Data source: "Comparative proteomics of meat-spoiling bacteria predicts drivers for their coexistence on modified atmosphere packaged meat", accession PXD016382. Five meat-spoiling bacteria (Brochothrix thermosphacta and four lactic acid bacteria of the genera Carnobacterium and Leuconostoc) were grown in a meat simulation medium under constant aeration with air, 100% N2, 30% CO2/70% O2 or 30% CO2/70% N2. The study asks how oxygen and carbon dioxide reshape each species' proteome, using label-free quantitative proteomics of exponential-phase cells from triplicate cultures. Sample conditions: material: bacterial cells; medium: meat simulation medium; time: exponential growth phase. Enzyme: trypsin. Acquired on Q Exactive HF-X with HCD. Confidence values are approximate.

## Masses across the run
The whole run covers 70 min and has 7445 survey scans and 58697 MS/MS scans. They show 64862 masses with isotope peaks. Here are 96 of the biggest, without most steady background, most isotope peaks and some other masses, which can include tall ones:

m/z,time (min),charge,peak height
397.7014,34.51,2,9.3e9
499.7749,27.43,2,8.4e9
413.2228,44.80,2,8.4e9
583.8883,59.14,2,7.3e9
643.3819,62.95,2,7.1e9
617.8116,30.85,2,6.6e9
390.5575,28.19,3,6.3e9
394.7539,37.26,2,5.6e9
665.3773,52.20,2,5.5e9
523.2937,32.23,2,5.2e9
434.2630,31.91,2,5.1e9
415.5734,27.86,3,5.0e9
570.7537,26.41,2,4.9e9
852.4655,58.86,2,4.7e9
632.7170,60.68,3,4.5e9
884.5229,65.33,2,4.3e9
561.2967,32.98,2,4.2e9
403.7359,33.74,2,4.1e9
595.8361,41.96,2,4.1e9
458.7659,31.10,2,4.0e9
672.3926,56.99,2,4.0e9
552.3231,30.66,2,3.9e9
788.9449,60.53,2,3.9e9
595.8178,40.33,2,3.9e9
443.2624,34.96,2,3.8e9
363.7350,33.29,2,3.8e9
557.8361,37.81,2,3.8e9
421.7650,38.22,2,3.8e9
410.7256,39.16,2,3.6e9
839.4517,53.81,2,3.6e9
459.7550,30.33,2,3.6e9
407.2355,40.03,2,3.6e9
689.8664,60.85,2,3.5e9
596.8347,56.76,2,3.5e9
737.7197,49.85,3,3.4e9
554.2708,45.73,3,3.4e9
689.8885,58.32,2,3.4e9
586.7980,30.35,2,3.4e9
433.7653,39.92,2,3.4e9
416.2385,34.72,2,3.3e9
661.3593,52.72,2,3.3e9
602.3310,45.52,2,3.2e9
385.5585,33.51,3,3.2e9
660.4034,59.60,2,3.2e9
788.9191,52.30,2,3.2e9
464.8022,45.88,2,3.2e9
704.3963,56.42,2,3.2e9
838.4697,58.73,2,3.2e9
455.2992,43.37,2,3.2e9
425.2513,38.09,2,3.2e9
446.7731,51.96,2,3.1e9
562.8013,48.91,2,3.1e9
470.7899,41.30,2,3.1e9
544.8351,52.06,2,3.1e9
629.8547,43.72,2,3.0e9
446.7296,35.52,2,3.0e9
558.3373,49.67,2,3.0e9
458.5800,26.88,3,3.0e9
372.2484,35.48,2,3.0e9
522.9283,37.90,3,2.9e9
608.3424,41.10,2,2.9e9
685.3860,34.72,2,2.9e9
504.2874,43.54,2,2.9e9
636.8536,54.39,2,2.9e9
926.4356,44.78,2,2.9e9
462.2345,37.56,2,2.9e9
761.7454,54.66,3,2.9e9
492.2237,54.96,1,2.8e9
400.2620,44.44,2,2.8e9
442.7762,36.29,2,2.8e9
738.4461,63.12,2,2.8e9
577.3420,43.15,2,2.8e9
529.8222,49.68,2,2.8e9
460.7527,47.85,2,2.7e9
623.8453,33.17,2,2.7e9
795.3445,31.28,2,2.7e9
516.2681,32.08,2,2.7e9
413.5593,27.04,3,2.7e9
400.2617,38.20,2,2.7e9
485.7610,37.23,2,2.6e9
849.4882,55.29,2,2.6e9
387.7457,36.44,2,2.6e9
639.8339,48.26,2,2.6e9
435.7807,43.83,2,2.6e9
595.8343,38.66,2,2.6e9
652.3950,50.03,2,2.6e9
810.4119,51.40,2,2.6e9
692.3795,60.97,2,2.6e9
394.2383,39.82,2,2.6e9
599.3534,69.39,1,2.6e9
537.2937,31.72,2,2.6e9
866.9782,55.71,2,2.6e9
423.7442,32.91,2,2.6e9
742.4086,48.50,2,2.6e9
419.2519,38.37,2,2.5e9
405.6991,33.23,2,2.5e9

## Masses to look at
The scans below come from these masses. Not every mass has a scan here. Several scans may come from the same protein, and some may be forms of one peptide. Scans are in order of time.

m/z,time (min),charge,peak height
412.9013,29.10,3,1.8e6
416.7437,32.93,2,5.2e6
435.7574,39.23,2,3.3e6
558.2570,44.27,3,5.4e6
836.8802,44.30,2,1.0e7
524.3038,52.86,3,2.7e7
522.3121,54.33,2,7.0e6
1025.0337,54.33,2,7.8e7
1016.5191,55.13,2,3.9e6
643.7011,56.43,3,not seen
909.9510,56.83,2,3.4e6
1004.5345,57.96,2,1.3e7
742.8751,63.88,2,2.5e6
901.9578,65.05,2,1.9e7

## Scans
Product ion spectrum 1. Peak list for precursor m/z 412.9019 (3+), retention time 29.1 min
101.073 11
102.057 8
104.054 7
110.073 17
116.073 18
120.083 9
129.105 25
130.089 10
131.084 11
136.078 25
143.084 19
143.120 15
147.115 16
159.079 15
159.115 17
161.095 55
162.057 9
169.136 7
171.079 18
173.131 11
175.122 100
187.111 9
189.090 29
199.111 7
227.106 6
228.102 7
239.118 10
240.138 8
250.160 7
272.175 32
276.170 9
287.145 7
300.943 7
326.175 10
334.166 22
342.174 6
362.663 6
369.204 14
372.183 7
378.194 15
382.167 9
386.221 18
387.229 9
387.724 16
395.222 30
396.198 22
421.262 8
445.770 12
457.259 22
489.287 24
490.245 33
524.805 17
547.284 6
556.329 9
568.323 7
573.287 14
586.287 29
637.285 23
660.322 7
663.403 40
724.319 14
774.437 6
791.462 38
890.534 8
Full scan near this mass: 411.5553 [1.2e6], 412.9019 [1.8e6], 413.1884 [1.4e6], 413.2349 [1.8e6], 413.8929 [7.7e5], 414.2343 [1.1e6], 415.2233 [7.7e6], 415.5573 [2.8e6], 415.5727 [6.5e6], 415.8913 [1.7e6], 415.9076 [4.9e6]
Hits:
* TSASVQGK(+57.02)FVR (confidence 75%)
* other (confidence 25%)
From: Elongation factor G (fusA, A0A1D2JVD7), if the peptide is right
Peak identities: 101.073 (Q immonium), 120.083 (F immonium), 161.095 (a2), 171.079 (b2-H2O), 175.122 (y1), 189.090 (b2), 387.724 (y6-NH3(2+)), 421.262 (y3), 445.770 (y7(2+)), 489.287 (y8(2+)), 524.805 (y9(2+)), 568.323 (y10(2+)), 663.403 (y5), 774.437 (y6-NH3), 791.462 (y6), 890.534 (y7)

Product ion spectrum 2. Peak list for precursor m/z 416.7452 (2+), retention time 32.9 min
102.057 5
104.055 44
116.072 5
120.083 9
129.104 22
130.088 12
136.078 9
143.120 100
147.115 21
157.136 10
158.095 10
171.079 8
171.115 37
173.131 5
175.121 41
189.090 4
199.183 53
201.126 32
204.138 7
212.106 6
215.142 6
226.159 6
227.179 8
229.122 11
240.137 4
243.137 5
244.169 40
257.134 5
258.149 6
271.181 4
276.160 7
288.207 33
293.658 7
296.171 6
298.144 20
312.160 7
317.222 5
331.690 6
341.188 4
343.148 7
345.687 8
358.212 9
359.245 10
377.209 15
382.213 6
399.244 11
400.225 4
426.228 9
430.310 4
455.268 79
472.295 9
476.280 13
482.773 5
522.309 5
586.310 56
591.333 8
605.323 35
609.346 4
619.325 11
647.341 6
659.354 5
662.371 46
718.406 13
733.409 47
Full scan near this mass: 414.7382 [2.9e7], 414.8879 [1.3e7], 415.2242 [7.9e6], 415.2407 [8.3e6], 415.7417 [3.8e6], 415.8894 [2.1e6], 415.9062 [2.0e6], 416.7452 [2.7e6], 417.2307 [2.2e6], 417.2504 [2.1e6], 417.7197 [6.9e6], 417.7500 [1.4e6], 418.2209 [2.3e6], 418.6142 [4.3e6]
Hits:
* VAAS(-18.01)YALR (confidence 90%)
From: Elongation factor G (fusA, A0A1D2JVD7)
Peak identities: 136.078 (Y immonium), 143.120 (a2), 158.095 (y1-NH3), 171.115 (b2), 175.121 (y1), 212.106 (int(AAS(-18.01))), 271.181 (y2-NH3), 288.207 (y2), 296.171 (y5(2+)), 331.690 (y6(2+)), 359.245 (y3), 522.309 (y4), 591.333 (y5), 662.371 (y6), 733.409 (y7)

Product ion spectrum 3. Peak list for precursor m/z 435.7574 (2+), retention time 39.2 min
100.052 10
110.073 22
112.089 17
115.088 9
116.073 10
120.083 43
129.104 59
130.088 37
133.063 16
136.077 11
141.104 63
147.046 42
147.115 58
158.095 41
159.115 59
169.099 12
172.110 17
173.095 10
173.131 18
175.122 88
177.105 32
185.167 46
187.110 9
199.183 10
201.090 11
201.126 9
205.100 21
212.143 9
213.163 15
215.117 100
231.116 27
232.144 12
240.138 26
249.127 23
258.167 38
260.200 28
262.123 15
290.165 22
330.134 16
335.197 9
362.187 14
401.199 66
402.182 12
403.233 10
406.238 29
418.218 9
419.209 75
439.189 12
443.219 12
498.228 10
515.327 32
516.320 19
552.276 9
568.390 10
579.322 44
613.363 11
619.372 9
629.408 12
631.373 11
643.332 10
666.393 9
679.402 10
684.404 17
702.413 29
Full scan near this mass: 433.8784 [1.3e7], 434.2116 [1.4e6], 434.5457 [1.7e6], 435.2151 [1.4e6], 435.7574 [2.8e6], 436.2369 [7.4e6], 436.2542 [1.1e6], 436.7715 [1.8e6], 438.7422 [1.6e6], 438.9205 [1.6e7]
Hits:
* S(-18.01)VAEEIIK (confidence 80%)
* other (confidence 20%)
From: Elongation factor G (fusA, A0A1D2JVD7), if the peptide is right
Peak identities: 129.104 (y1-H2O), 130.088 (y1-NH3), 141.104 (a2), 147.115 (y1), 169.099 (b2), 212.143 (a3), 240.138 (b3), 260.200 (y2), 498.228 (b5), 613.363 (y5-H2O), 631.373 (y5), 684.404 (y6-H2O), 702.413 (y6)

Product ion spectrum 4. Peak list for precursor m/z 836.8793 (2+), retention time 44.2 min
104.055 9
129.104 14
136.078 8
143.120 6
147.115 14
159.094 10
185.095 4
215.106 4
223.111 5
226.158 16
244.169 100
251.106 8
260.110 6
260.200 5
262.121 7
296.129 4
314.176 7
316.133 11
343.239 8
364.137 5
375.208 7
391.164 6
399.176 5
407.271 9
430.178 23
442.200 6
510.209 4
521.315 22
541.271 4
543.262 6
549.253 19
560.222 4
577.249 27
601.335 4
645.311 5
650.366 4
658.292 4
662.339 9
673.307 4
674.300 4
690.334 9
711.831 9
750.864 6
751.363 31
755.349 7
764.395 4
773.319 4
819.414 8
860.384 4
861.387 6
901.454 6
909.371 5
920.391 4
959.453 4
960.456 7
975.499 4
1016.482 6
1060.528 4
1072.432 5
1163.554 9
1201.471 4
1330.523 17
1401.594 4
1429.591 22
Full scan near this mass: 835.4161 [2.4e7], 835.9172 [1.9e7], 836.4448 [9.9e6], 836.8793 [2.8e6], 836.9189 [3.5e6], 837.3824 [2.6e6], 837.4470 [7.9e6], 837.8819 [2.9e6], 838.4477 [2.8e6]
Hits:
* YSMQFDHYEEVPK (confidence 99%)
From: Elongation factor G (fusA, A0A1D2JVD7)
Peak identities: 104.055 (M immonium), 129.104 (y1-H2O), 136.078 (Y immonium), 147.115 (y1), 223.111 (a2), 226.158 (y2-H2O), 244.169 (y2), 251.106 (b2), 260.110 (int(MQ)), 343.239 (y3), 364.137 (b3-H2O), 391.164 (int(QFD)), 430.178 (int(HYE)), 510.209 (b4), 711.831 (y11(2+)), 755.349 (y12(2+)), 764.395 (y6), 901.454 (y7), 909.371 (b7), 1016.482 (y8), 1072.432 (b8), 1163.554 (y9), 1201.471 (b9), 1330.523 (b10), 1401.594 (a11), 1429.591 (b11)

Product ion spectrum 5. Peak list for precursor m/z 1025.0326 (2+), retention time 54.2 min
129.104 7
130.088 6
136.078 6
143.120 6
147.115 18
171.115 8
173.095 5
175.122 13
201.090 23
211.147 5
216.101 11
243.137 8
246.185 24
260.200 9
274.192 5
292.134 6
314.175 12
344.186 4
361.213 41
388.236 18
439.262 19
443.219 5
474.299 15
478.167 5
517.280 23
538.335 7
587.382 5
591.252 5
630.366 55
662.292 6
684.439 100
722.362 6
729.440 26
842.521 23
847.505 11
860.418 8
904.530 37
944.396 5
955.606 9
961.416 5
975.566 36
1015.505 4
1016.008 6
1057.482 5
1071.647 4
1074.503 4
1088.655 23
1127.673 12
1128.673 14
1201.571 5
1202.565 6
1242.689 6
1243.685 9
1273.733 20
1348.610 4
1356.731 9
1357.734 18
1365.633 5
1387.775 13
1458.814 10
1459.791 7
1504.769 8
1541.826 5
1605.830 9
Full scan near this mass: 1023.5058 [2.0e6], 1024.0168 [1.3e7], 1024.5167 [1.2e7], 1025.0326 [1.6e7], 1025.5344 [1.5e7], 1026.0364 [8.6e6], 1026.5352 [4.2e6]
Hits:
* GLADSM(+15.99)ANGQLAGYPLIDVK (confidence 99%)
From: Elongation factor G (fusA, A0A1D2JVD7)
Peak identities: 129.104 (y1-H2O), 130.088 (y1-NH3), 136.078 (Y immonium), 143.120 (a2), 147.115 (y1), 171.115 (b2), 211.147 (int(PL)), 246.185 (y2), 292.134 (int(AGY)), 344.186 (y3-NH3), 361.213 (y3), 439.262 (int(PLID)), 474.299 (y4), 538.335 (int(PLIDV)), 587.382 (y5), 591.252 (b6), 662.292 (b7), 684.439 (y6), 847.505 (y7), 904.530 (y8), 944.396 (b10-NH3), 961.416 (b10), 975.566 (y9), 1057.482 (b11-NH3), 1074.503 (b11), 1088.655 (y10), 1202.565 (b13), 1273.733 (y12), 1348.610 (b14-NH3), 1365.633 (b14), 1387.775 (y13), 1458.814 (y14)
Probable co-eluting peptide: AEIETM(+15.99)NDGDILVLENVR [z=2] - 175.122 (y1), 201.090 (b2), 274.192 (y2), 314.175 (b3), 388.236 (y3), 443.219 (b4), 517.280 (y4), 630.366 (y5), 729.440 (y6), 842.521 (y7), 955.606 (y8), 1242.689 (y11), 1356.731 (y12)

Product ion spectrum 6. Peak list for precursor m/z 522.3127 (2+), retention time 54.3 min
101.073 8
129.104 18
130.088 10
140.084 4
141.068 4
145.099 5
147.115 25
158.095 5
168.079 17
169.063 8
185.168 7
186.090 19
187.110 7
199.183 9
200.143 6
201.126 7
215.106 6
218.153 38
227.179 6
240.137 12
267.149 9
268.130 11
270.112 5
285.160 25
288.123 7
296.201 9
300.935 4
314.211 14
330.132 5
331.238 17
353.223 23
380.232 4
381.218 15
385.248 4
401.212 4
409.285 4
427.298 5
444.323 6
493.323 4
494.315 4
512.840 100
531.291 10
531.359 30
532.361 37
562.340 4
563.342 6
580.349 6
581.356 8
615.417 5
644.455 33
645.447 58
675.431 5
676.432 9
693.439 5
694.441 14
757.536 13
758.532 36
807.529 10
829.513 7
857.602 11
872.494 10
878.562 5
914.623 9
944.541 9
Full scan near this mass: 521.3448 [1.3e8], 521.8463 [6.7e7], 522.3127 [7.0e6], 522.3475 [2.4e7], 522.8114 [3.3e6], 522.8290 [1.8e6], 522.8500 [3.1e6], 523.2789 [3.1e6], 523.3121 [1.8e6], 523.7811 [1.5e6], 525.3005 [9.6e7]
Hits:
* VDDVLEIIK (confidence 90%)
From: Signal transduction receptor, cyclic di-AMP binding (darA, A0A1D2KF89)
Peak identities: 129.104 (y1-H2O), 130.088 (y1-NH3), 147.115 (y1), 187.110 (a2), 215.106 (b2), 330.132 (b3), 615.417 (y5), 829.513 (y7), 944.541 (y8)
Probable co-eluting peptide: QGVILSIIAK [z=2] - 186.090 (b2), 218.153 (y2), 285.160 (b3), 331.238 (y3), 444.323 (y4), 531.359 (y5)

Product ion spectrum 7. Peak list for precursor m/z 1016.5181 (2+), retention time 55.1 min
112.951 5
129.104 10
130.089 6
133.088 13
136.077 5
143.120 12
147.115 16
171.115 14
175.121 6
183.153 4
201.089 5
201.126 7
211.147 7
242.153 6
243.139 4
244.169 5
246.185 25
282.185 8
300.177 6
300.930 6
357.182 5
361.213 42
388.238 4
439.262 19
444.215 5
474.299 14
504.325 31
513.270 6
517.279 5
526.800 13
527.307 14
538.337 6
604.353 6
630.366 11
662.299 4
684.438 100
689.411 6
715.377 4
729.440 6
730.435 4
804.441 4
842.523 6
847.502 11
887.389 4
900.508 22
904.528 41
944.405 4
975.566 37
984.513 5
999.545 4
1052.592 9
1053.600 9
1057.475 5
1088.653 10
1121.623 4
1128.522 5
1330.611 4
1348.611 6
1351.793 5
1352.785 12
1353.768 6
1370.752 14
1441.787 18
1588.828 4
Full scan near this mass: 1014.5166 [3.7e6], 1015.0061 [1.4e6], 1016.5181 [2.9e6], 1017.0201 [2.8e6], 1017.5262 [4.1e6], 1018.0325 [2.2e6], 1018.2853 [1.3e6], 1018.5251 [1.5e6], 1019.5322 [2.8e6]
Hits:
* GLADSM(+15.99)AN(-17.03)GQLAGYPLIDVK (confidence 50%)
* GLADSM(+15.99)ANGQ(-17.03)LAGYPLIDVK (confidence 25%)
* other (confidence 25%)
From: Elongation factor G (fusA, A0A1D2JVD7), if the peptide is right
Peak identities under the best match: 129.104 (y1-H2O), 130.089 (y1-NH3), 136.077 (Y immonium), 143.120 (a2), 147.115 (y1), 171.115 (b2), 183.153 (int(PL-CO)), 211.147 (int(PL)), 242.153 (b3), 246.185 (y2), 357.182 (b4), 361.213 (y3), 439.262 (int(PLID)), 444.215 (b5), 474.299 (y4), 684.438 (y6), 847.502 (y7), 904.528 (y8), 975.566 (y9), 1057.475 (b11), 1088.653 (y10), 1128.522 (b12), 1348.611 (b14), 1370.752 (y13), 1441.787 (y14), 1588.828 (y15)

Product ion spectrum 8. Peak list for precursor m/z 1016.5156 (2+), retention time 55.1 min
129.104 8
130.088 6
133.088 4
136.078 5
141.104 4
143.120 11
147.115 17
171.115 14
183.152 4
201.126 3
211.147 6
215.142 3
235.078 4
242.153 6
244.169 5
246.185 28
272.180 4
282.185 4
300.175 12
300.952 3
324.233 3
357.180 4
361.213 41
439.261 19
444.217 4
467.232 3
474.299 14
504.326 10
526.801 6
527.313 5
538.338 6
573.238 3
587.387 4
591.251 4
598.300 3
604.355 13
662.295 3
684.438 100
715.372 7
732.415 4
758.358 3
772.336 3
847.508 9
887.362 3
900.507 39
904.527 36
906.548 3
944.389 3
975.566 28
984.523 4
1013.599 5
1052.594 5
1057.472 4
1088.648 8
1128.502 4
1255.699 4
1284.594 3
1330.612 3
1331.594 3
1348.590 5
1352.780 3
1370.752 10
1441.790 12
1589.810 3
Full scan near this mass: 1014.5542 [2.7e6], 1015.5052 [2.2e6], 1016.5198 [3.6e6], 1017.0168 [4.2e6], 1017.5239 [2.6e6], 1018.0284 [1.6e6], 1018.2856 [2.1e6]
Hits:
* GLADSM(+15.99)AN(-17.03)GQLAGYPLIDVK (confidence 50%)
* GLADSM(+15.99)ANGQ(-17.03)LAGYPLIDVK (confidence 25%)
* other (confidence 25%)
From: Elongation factor G (fusA, A0A1D2JVD7), if the peptide is right
Peak identities under the best match: 129.104 (y1-H2O), 130.088 (y1-NH3), 136.078 (Y immonium), 143.120 (a2), 147.115 (y1), 171.115 (b2), 183.152 (int(PL-CO)), 211.147 (int(PL)), 235.078 (int(SM(+15.99))), 242.153 (b3), 246.185 (y2), 324.233 (int(PLI)), 357.180 (b4), 361.213 (y3), 439.261 (int(PLID)), 444.217 (b5), 474.299 (y4), 573.238 (b6-H2O), 587.387 (y5), 591.251 (b6), 662.295 (b7), 684.438 (y6), 847.508 (y7), 904.527 (y8), 944.389 (b10), 975.566 (y9), 984.523 (precursor-CH4SO(2+)), 1057.472 (b11), 1088.648 (y10), 1370.752 (y13), 1441.790 (y14)

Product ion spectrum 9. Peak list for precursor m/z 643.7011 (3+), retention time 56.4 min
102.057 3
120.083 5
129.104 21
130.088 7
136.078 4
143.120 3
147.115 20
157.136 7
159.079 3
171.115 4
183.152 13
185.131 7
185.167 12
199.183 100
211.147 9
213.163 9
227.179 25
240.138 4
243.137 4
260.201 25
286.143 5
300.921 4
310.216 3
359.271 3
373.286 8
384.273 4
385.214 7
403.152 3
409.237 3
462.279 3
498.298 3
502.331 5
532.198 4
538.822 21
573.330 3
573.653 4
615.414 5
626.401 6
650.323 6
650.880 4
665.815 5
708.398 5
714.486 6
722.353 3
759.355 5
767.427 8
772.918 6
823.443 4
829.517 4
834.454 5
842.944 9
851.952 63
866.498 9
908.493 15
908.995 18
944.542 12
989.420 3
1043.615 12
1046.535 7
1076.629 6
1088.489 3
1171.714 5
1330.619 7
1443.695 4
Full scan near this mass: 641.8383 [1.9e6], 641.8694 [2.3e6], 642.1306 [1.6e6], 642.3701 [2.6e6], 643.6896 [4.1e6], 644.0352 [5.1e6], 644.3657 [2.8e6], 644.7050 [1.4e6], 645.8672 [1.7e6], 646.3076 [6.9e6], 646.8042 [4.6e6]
Compared with scan 6, this peptide measures about 885.47 Da heavier. The peaks in common include that scan's y1, y5, y7 and y8.
Hits:
* IIGTEDEKVDDVLEIIK (confidence 90%)
From: Signal transduction receptor, cyclic di-AMP binding (darA, A0A1D2KF89)
Peak identities: 102.057 (E immonium), 129.104 (y1-H2O), 130.088 (y1-NH3), 143.120 (int(IG-CO)), 147.115 (y1), 159.079 (int(GT)), 171.115 (int(IG)), 185.167 (int(VL-CO)), 199.183 (a2), 213.163 (int(VL)), 227.179 (b2), 243.137 (int(LE)), 260.201 (y2), 373.286 (y3), 403.152 (int(GTED)), 502.331 (y4), 615.414 (y5), 650.880 (y11(2+)), 708.398 (y12(2+)), 714.486 (y6), 772.918 (y13(2+)), 823.443 (y14(2+)), 829.517 (y7), 842.944 (y15-H2O(2+)), 851.952 (y15(2+)), 908.493 (y16(2+)), 908.995 (y16(2+) isotope), 944.542 (y8), 1043.615 (y9), 1171.714 (y10)

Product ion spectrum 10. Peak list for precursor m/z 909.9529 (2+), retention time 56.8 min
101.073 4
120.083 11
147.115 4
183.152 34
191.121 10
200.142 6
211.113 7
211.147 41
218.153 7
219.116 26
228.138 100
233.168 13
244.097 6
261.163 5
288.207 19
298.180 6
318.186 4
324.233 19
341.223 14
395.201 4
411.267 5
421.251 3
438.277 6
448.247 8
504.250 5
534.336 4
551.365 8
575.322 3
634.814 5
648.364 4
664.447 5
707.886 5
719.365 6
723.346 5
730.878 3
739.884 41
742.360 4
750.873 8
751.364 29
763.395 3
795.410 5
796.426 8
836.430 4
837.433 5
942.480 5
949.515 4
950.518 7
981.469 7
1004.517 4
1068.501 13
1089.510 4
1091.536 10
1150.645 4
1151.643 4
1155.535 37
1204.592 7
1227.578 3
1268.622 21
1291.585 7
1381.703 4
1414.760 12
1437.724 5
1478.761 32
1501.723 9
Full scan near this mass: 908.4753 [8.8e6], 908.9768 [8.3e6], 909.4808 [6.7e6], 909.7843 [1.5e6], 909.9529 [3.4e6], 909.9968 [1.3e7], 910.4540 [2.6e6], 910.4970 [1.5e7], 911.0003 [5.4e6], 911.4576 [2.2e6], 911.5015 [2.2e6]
Hits:
* AFVPLSN(+0.98)M(+15.99)FGYATDLR (confidence 98%)
From: Elongation factor G (fusA, A0A1D2JVD7)
Peak identities: 120.083 (F immonium), 191.121 (a2), 219.116 (b2), 288.207 (y2), 318.186 (b3), 575.322 (y5), 719.365 (y13-CH4SO(2+)), 742.360 (y13-H2O(2+)), 751.364 (y13(2+)), 795.410 (y7), 942.480 (y8), 1089.510 (y9), 1227.578 (y11-CH4SO), 1291.585 (y11), 1437.724 (y13-CH4SO), 1501.723 (y13)

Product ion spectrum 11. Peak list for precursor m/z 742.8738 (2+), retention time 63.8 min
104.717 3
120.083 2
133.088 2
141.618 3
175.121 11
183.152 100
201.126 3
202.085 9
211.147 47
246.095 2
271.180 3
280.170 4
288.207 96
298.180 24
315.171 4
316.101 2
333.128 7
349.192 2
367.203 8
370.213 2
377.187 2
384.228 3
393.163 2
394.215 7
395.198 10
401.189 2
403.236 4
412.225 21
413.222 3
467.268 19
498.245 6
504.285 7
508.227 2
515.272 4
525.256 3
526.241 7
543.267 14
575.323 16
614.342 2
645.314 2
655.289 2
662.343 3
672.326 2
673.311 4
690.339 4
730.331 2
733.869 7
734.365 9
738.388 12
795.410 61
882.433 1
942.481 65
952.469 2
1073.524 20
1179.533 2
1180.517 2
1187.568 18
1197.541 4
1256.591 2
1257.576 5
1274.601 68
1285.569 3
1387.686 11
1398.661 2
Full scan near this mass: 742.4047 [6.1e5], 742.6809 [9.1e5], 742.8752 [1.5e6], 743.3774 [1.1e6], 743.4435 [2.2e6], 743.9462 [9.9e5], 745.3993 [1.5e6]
Against scan 10, this peptide measures about 334.16 Da lighter. The peaks in common include scan 10's y2, y5, y7 and y8.
Hits:
* PLSNMFGYATDLR (confidence 99%)
From: Elongation factor G (fusA, A0A1D2JVD7)
Peak identities: 120.083 (F immonium), 175.121 (y1), 183.152 (a2), 201.126 (int(LS)), 202.085 (int(SN)), 211.147 (b2), 246.095 (int(NM)), 271.180 (y2-NH3), 280.170 (b3-H2O), 288.207 (y2), 298.180 (b3), 315.171 (int(LSN)), 333.128 (int(SNM)), 384.228 (a4), 393.163 (int(NMF)), 394.215 (b4-H2O), 395.198 (b4-NH3), 403.236 (y3), 412.225 (b4), 504.285 (y4), 515.272 (a5), 525.256 (b5-H2O), 526.241 (b5-NH3), 543.267 (b5), 575.323 (y5), 662.343 (a6), 672.326 (b6-H2O), 673.311 (b6-NH3), 690.339 (b6), 730.331 (b7-NH3), 733.869 (precursor-H2O(2+)), 734.365 (precursor-NH3(2+)), 738.388 (y6), 795.410 (y7), 942.481 (y8), 1073.524 (y9), 1179.533 (b11-H2O), 1180.517 (b11-NH3), 1187.568 (y10), 1197.541 (b11), 1256.591 (y11-H2O), 1257.576 (y11-NH3), 1274.601 (y11), 1387.686 (y12)

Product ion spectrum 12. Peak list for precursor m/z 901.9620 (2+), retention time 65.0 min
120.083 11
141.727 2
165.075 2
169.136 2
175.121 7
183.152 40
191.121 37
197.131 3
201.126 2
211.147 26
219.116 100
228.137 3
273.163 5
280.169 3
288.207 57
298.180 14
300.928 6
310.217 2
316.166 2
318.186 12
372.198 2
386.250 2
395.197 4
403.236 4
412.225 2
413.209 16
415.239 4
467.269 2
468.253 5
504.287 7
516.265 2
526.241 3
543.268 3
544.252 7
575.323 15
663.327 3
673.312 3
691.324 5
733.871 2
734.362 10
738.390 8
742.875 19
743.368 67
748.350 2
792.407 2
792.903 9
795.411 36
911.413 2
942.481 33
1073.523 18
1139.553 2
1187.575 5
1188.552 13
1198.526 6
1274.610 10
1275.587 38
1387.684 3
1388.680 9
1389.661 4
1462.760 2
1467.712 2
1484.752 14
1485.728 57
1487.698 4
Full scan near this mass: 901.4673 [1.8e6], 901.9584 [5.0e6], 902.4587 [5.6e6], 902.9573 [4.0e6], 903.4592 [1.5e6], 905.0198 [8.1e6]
Against scan 10, this peptide measures about 15.98 Da lighter. Recurring here: that scan's b2, b3, y2, y5, y7 and y8. Shifted by that mass, divided by the ion's charge: scan 10's y9 to 1073.523, y11 to 1275.587, y13 to 1485.728, y13(2+) to 743.368.
Hits:
* AFVPLSN(+0.98)MFGYATDLR (confidence 99%)
From: Elongation factor G (fusA, A0A1D2JVD7)
Peak identities: 120.083 (F immonium), 169.136 (int(VP-CO)), 175.121 (y1), 183.152 (int(PL-CO)), 191.121 (a2), 197.131 (int(VP)), 201.126 (int(LS)), 211.147 (int(PL)), 219.116 (b2), 280.169 (int(PLS-H2O)), 288.207 (y2), 298.180 (int(PLS)), 310.217 (int(VPL)), 318.186 (b3), 403.236 (y3), 413.209 (int(PLSN(+0.98))), 415.239 (b4), 504.287 (y4), 544.252 (int(PLSN(+0.98)M)), 575.323 (y5), 691.324 (int(PLSN(+0.98)MF)), 734.362 (y13-H2O(2+)), 738.390 (y6), 743.368 (y13(2+)), 792.903 (y14(2+)), 795.411 (y7), 942.481 (y8), 1073.523 (y9), 1188.552 (y10), 1275.587 (y11), 1388.680 (y12), 1467.712 (y13-H2O), 1485.728 (y13)

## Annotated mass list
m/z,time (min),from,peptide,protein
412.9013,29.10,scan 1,TSASVQGK(+57.02)FVR (uncertain),"fusA, if the peptide is right"
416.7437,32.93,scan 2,VAAS(-18.01)YALR,fusA
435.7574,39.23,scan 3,S(-18.01)VAEEIIK (uncertain),"fusA, if the peptide is right"
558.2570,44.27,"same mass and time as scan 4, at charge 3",YSMQFDHYEEVPK,fusA
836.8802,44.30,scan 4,YSMQFDHYEEVPK,fusA
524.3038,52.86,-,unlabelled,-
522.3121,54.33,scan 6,VDDVLEIIK,darA
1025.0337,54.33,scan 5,GLADSM(+15.99)ANGQLAGYPLIDVK,fusA
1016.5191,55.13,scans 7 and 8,GLADSM(+15.99)AN(-17.03)GQLAGYPLIDVK (only a guess),"fusA, if the peptide is right"
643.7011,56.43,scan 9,IIGTEDEKVDDVLEIIK,darA
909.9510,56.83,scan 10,AFVPLSN(+0.98)M(+15.99)FGYATDLR,fusA
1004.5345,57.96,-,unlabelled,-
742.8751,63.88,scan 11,PLSNMFGYATDLR,fusA
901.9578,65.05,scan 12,AFVPLSN(+0.98)MFGYATDLR,fusA

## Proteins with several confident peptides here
- Scans 2, 4, 5, 10, 11 and 12: 5 peptides of Elongation factor G (fusA, A0A1D2JVD7). These scans cover residues 542-561, 581-588, 642-657 and 666-678 of its 691 residues. Scans 1, 3, 7 and 8 may belong here too.
- Scans 6 and 9: 2 peptides of Signal transduction receptor, cyclic di-AMP binding (darA, A0A1D2KF89). These scans cover residues 45-61 of its 109 residues.